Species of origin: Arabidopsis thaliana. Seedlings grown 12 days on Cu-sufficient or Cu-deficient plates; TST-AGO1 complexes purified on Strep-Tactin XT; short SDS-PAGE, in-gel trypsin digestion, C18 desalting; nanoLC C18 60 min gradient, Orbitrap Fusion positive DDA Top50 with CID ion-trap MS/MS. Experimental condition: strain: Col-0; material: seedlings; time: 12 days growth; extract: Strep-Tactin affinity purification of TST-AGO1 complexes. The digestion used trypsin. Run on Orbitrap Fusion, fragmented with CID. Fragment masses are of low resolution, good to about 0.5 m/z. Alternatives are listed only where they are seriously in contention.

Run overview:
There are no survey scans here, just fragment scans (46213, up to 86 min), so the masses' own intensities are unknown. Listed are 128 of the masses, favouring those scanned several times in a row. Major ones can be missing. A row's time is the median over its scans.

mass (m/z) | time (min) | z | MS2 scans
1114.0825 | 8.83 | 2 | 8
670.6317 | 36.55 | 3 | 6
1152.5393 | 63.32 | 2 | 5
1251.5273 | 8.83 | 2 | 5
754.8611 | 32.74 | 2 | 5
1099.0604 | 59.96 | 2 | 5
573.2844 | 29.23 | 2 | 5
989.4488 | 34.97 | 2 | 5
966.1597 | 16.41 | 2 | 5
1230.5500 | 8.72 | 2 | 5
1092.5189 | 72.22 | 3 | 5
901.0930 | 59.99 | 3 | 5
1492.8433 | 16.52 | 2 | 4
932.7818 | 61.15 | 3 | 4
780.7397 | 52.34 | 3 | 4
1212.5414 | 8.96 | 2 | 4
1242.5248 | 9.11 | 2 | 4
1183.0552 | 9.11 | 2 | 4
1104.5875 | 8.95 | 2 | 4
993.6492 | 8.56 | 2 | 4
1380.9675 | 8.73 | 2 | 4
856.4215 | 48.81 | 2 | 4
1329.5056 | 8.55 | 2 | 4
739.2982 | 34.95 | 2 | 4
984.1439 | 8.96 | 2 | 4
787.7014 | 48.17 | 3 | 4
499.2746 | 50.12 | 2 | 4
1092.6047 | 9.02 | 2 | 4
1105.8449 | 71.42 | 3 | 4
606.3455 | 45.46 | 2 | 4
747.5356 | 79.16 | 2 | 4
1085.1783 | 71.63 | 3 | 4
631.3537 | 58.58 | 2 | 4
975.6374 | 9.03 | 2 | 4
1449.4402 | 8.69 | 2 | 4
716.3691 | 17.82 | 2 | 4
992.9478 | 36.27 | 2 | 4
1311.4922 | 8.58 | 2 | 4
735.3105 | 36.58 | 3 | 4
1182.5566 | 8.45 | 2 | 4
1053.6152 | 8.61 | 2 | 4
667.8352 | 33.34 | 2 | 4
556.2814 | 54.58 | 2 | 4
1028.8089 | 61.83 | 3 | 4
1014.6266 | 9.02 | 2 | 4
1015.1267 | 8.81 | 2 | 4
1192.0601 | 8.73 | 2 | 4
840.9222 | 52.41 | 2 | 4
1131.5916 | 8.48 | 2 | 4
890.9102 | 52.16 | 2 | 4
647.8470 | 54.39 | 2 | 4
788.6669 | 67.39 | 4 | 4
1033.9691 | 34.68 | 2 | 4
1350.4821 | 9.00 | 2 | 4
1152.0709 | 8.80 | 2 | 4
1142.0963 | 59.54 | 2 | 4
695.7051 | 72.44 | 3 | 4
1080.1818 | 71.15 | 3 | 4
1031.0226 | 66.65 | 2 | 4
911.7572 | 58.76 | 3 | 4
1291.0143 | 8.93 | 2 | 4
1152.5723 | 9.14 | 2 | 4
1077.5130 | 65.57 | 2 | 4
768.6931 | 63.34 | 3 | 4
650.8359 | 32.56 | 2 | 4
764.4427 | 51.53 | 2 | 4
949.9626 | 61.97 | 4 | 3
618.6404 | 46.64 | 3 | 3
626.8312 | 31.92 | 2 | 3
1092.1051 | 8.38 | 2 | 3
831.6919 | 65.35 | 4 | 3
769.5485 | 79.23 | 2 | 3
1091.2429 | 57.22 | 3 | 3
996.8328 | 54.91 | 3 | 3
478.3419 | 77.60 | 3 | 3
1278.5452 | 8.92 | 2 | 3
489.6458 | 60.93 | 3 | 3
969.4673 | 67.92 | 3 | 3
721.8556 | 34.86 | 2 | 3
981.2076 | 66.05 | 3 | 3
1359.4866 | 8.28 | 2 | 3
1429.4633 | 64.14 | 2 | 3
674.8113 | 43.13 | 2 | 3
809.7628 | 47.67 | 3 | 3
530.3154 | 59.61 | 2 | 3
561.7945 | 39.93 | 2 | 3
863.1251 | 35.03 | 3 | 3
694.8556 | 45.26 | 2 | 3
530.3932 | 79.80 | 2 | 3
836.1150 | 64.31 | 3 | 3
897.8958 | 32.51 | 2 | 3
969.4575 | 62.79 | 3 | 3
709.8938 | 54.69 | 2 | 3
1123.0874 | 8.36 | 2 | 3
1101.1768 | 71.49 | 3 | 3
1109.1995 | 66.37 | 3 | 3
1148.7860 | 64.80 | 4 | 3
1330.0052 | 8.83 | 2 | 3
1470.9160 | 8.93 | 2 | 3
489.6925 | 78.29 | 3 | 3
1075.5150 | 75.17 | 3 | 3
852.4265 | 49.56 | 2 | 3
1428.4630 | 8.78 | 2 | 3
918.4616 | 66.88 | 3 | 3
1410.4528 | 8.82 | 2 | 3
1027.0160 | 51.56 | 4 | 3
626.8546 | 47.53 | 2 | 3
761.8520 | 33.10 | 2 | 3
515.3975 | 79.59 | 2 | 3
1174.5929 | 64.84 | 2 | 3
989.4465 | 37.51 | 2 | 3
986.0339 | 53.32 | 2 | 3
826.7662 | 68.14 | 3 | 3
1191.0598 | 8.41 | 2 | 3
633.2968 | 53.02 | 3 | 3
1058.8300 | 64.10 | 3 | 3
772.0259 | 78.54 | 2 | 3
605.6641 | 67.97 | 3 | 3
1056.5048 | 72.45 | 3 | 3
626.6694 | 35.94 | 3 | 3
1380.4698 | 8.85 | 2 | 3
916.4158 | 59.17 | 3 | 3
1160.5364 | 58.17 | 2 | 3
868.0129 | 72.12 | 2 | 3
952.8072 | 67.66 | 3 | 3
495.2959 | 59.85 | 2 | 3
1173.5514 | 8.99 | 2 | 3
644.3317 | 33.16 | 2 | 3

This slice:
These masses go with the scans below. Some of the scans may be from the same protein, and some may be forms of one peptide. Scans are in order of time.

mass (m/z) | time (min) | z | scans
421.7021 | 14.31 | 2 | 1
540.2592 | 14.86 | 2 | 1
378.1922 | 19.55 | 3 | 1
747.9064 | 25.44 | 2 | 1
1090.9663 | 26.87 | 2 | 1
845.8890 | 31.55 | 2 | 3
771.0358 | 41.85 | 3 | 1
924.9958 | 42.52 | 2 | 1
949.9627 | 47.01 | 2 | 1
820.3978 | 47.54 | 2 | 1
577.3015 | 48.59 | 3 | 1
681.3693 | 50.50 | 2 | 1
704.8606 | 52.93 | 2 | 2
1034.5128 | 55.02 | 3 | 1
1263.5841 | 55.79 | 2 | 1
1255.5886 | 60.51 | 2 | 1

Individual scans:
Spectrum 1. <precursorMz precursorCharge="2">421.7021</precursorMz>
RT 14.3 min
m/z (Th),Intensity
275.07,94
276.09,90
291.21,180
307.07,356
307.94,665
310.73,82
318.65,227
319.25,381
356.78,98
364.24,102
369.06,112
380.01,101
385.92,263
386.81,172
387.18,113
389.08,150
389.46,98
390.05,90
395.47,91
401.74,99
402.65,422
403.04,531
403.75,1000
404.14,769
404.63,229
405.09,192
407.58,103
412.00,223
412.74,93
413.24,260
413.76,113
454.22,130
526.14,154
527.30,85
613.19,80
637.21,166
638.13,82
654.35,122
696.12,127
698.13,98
Assignments:
- 275.07: y2
- 389.08: y3
- 412.74: p-H2O²⁺
- 454.22: b4
- 526.14: y4
- 654.35: y5
- 696.12: b6
Proposed sequence: GMQHNQK - 90%
Source protein: Chaperone protein dnaJ 2 (ATJ2, P42825)

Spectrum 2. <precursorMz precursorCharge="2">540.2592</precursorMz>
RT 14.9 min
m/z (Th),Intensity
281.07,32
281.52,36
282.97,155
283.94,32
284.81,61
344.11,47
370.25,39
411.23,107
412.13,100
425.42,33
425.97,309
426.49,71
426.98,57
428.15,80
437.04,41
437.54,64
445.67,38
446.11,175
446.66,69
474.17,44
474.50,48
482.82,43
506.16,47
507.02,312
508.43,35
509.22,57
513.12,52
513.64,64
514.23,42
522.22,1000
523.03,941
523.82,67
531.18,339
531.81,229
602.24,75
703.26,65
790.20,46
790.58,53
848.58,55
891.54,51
Assignments:
- 446.11: y8²⁺
- 474.50: y4
- 531.18: p-H2O²⁺
- 790.58: y7
- 848.58: b8
- 891.54: y8
Proposed sequence: STTSTQQNGR - 99%
Source protein: Calcium-dependent protein kinase 3 (CPK3, Q42479)

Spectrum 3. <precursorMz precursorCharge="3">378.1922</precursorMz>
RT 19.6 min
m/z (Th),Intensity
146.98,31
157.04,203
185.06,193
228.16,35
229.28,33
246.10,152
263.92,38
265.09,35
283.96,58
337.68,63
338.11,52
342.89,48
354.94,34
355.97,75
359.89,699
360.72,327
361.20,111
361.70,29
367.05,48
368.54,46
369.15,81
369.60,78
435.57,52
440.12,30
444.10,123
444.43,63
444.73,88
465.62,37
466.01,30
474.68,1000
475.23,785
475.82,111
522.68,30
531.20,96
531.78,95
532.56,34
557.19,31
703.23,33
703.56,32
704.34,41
Assignments:
- 146.98: y1
- 157.04: a2
- 185.06: b2
- 246.10: y2
- 361.20: y3
- 444.10: b9²⁺
- 474.68: y9²⁺
- 531.20: y10²⁺
Proposed sequence: AIDRGSGDDVK - 99%
Source protein: Polyadenylate-binding protein RBP47B (RBP47B, Q0WW84)

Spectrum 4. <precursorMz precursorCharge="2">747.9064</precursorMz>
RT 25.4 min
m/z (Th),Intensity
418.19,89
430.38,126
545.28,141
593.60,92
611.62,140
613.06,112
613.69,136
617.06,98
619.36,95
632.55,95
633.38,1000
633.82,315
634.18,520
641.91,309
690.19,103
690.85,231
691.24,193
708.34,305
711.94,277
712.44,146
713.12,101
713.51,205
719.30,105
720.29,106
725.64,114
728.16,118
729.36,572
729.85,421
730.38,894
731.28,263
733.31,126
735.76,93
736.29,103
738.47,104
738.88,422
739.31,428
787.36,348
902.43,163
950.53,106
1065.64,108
Assignments:
- 430.38: y3
- 545.28: y4
- 641.91: y10²⁺
- 691.24: b6-NH3 or y11²⁺
- 708.34: b6
- 739.31: p-H2O²⁺
- 787.36: y6
- 902.43: y7
- 950.53: b8
- 1065.64: b9
Proposed sequence: LVHKDDIEDVRR - 99%
Source protein: Calcium-dependent protein kinase 3 (CPK3, Q42479)

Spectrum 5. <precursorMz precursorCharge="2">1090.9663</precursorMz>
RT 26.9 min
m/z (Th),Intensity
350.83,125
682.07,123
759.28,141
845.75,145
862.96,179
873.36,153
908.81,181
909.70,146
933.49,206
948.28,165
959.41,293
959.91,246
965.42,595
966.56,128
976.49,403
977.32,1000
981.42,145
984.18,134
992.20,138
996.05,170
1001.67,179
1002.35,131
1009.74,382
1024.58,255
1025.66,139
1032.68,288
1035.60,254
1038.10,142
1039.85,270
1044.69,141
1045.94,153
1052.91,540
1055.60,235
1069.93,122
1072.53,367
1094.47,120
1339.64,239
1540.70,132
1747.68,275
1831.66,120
Assignments:
- 908.81: y9 or b13
- 965.42: y10 or b14
- 1009.74: y24-H2O²⁺
- 1052.91: y11
Proposed sequence: SGGGGGYSGGGGGGYSGGGGGGYERR at M+1 - 60%
Source protein: Glycine-rich RNA-binding protein 8 (RBG8, Q03251), if the peptide is right

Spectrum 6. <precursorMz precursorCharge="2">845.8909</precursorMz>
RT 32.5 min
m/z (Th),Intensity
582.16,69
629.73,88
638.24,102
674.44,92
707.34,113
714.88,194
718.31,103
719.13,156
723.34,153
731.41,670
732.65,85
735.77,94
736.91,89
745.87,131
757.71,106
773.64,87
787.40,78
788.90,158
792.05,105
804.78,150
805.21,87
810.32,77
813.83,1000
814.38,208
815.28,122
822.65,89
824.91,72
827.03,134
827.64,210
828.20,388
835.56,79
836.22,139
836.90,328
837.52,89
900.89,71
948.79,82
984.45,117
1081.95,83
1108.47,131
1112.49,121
Assignments:
- 707.34: y5
- 745.87: y12²⁺
- 805.21: y6-NH3
- 836.90: p-H2O²⁺
- 984.45: b9
- 1108.47: y9
- 1112.49: b10
Proposed sequence: SIRPEATNDKYSM[+15.9949]Y - 90%
Source protein: Translocase of chloroplast 159, chloroplastic (TOC159, O81283)

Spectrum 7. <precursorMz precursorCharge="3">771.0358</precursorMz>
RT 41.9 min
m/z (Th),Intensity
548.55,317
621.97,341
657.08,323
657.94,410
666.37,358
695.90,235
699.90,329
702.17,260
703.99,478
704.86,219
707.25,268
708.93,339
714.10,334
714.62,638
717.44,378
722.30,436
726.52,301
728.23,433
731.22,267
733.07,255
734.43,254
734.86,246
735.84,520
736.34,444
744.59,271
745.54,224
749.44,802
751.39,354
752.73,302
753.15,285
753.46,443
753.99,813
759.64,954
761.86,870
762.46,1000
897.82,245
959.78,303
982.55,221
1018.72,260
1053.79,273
Assignments:
- 548.55: b10²⁺
- 621.97: b11²⁺
- 707.25: y6
Proposed sequence: SVDNKTLHEAFSGC[+57.0215]GTIVSC[+57.0215]K at M+1 - 40%
Source protein: Polyadenylate-binding protein 4 (PAB4, O22173), if the peptide is right

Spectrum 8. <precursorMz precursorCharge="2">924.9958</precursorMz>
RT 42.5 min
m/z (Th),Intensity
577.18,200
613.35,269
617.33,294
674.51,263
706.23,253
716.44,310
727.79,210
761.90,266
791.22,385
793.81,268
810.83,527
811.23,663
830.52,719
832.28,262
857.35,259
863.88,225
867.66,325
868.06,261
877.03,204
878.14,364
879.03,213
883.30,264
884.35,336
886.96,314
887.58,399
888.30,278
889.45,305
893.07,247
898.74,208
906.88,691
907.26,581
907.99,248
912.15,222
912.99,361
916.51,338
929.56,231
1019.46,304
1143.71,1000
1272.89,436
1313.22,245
Assignments:
- 577.18: b5
- 617.33: y5
- 706.23: b6
- 716.44: y6
- 830.52: y7
- 929.56: y8
- 1019.46: b9
- 1143.71: y10
- 1272.89: y11
Proposed sequence: GKFDEETLVNVNSIKR - 90%
Source protein: FLUCTUATING-LIGHT-ACCLIMATION protein 1, chloroplastic (FLAP1, Q8RWI0)

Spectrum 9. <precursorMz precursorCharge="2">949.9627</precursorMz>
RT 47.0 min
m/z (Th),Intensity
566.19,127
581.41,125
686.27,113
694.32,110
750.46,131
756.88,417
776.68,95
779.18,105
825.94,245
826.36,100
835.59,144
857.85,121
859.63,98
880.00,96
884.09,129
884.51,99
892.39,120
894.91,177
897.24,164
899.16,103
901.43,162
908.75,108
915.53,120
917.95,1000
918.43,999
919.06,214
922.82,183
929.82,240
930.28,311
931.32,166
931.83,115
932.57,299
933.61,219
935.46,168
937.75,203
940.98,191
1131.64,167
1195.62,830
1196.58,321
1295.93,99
Assignments:
- 686.27: b7-H2O
- 694.32: y5
- 756.88: y12²⁺
- 857.85: y14²⁺
- 940.98: p-H2O²⁺
- 1195.62: y9
- 1196.58: y9 iso1
Proposed sequence: AISDEGMPIYQRPFM[+15.9949]K - 90%
Source protein: Chaperone protein dnaJ 2 (ATJ2, P42825) (or a close relative)

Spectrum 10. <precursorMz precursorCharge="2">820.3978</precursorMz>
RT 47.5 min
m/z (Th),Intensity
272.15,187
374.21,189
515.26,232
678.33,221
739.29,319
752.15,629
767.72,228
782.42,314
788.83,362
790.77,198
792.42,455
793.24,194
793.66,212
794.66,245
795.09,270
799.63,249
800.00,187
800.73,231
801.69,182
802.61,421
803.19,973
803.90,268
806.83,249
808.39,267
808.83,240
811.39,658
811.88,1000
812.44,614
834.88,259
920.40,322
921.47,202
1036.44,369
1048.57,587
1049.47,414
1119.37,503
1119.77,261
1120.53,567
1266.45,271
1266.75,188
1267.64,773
Assignments: none made
Proposed sequence: no peptide assigned

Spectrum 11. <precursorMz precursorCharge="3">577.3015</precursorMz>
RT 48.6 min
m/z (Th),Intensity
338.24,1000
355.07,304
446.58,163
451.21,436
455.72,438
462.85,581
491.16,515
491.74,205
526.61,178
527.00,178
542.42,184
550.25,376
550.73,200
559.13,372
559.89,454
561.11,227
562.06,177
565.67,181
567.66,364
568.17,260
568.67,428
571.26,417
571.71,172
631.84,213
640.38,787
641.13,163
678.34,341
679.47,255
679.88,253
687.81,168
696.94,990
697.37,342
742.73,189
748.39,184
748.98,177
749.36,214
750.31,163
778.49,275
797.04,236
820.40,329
Assignments:
- 338.24: y2
- 451.21: y3
- 455.72: b9²⁺
- 491.16: b10²⁺
- 527.00: b11²⁺
- 550.25: y4
- 568.67: y10²⁺
- 571.26: p-H2O³⁺
- 640.38: b13²⁺
- 678.34: y5
- 687.81: b14-H2O²⁺
- 696.94: b14²⁺
- 749.36: y6
- 778.49: b15²⁺
- 820.40: y7
Proposed sequence: LGHSAEDSIAAQVLYR - 99%
Source protein: Translocase of chloroplast 159, chloroplastic (TOC159, O81283)

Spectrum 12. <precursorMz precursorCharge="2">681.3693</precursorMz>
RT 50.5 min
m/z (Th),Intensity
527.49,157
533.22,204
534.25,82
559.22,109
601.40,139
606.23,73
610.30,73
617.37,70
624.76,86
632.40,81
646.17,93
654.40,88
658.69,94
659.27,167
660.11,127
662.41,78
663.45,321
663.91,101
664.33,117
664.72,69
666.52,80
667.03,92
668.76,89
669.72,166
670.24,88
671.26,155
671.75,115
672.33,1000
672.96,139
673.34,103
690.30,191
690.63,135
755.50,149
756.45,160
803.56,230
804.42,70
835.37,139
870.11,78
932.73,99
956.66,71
Assignments:
- 527.49: y5
- 559.22: b6
- 610.30: y11²⁺
- 646.17: y12²⁺
- 654.40: b7-H2O
- 690.30: y6
- 803.56: y7
- 804.42: y7 iso1
- 835.37: b8
- 932.73: y8
Proposed sequence: AAADTEIYPLAVK - 99%
Source protein: Probable E3 ubiquitin-protein ligase LOG2 (LOG2, Q9S752)

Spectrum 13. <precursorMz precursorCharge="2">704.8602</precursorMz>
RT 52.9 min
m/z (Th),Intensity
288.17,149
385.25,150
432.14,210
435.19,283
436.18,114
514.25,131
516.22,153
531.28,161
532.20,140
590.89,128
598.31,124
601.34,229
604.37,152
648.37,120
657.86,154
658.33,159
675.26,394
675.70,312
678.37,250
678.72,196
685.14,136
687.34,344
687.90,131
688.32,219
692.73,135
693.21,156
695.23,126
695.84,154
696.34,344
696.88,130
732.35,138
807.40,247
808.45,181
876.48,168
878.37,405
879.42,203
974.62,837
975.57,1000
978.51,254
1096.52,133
Assignments:
- 288.17: y2 or b3-H2O
- 385.25: y3
- 435.19: b4
- 436.18: b4 iso1
- 514.25: y4 or b5-H2O
- 601.34: y5
- 695.23: b6
- 695.84: p-H2O²⁺
- 974.62: y8
Proposed sequence: FSAEPYISEPLR - 99%
Source protein: Protein phosphatase 2C 70 (KAPP, P46014)

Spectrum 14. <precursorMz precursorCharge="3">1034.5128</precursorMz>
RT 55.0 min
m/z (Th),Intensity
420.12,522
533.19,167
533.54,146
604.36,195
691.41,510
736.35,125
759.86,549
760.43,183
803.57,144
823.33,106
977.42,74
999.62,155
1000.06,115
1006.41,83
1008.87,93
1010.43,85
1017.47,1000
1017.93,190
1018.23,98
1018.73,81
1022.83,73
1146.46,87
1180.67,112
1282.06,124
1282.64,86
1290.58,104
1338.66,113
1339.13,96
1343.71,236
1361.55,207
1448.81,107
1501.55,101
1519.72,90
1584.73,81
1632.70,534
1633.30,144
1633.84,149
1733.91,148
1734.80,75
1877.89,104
Assignments:
- 736.35: y7
- 759.86: y17²⁺
- 803.57: y18²⁺
- 823.33: y8
- 1010.43: y21²⁺
- 1180.67: y13
- 1282.06: y26²⁺
Proposed sequence: ELALLNSNNLREESPGPSGGGSVSPFNSSGK - 90%
Source protein: KH domain-containing protein At2g38610 (At2g38610, Q9ZVI3)

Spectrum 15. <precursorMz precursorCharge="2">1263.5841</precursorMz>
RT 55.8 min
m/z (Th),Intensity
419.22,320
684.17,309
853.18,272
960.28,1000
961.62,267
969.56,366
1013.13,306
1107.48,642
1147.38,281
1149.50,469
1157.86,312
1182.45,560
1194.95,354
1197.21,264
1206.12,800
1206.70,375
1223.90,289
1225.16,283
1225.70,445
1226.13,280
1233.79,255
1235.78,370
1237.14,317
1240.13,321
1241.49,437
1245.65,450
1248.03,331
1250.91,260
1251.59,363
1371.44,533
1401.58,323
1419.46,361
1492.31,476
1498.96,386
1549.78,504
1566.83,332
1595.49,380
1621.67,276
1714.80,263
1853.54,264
Assignments:
- 419.22: y3
- 684.17: b7
- 960.28: y8
- 1107.48: y9
- 1206.70: y10
- 1233.79: b12
- 1401.58: b14-H2O
- 1566.83: b15
- 1714.80: y15
Proposed sequence: AAAEEVLQNYSGSVM[+15.9949]PNSDQPFR - 90%
Source protein: Polyadenylate-binding protein RBP47B (RBP47B, Q0WW84)

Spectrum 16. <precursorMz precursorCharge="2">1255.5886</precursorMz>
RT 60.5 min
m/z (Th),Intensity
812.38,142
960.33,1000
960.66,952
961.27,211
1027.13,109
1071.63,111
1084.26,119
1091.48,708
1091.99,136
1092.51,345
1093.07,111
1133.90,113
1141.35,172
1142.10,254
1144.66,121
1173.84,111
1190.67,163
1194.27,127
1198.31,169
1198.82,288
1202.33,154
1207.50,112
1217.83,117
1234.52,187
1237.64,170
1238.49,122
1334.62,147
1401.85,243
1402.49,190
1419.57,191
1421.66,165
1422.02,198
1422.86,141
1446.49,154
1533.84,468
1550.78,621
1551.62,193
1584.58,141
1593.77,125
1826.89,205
Compared with scan 15, this peptide measures about 15.99 Da lighter. The peaks in common include that scan's y8. Shifted by that mass: that scan's b15 to 1550.78, y9 to 1091.48, y10 to 1190.67.
Assignments:
- 812.38: b8
- 960.33: y8
- 1071.63: b10-H2O
- 1091.48: y9
- 1190.67: y10
- 1334.62: y12
- 1419.57: b14
- 1421.66: y13
- 1550.78: b15
- 1551.62: b15 iso1
- 1584.58: y14
- 1826.89: y16
Proposed sequence: AAAEEVLQNYSGSVMPNSDQPFR - 90%
Source protein: Polyadenylate-binding protein RBP47B (RBP47B, Q0WW84)

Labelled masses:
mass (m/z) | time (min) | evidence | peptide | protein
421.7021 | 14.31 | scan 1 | GMQHNQK | ATJ2
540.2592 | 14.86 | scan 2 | STTSTQQNGR | CPK3
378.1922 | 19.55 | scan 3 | AIDRGSGDDVK | RBP47B
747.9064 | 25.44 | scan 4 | LVHKDDIEDVRR | CPK3
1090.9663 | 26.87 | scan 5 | SGGGGGYSGGGGGGYSGGGGGGYERR at M+1 (uncertain) | RBG8, if the peptide is right
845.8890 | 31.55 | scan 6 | SIRPEATNDKYSM[+15.9949]Y | TOC159
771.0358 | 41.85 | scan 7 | SVDNKTLHEAFSGC[+57.0215]GTIVSC[+57.0215]K at M+1 (only a guess) | PAB4, if the peptide is right
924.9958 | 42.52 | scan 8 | GKFDEETLVNVNSIKR | FLAP1
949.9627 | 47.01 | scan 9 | AISDEGMPIYQRPFM[+15.9949]K | ATJ2 (or a close relative)
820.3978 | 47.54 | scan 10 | unknown | -
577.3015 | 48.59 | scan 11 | LGHSAEDSIAAQVLYR | TOC159
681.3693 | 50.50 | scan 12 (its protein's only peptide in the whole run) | AAADTEIYPLAVK | LOG2 (rests on one peptide)
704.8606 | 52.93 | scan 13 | FSAEPYISEPLR | KAPP
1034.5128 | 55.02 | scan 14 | ELALLNSNNLREESPGPSGGGSVSPFNSSGK | At2g38610
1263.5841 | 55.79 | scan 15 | AAAEEVLQNYSGSVM[+15.9949]PNSDQPFR | RBP47B
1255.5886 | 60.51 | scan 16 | AAAEEVLQNYSGSVMPNSDQPFR | RBP47B

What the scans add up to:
- Scans 1 and 9: 2 peptides of Chaperone protein dnaJ 2 (ATJ2, P42825). These scans cover residues 230-236 and 317-332 of its 419 residues. 1 of the peptides could also come from a close relative.
- Scans 2 and 4: 2 peptides of Calcium-dependent protein kinase 3 (CPK3, Q42479). These scans cover residues 56-65 and 114-125 of its 529 residues.
- Scans 3, 15 and 16: 2 peptides of Polyadenylate-binding protein RBP47B (RBP47B, Q0WW84). These scans cover residues 98-108 and 160-182 of its 435 residues.
- Scans 6 and 11: 2 peptides of Translocase of chloroplast 159, chloroplastic (TOC159, O81283). These scans cover residues 804-819 and 1490-1503 of its 1503 residues.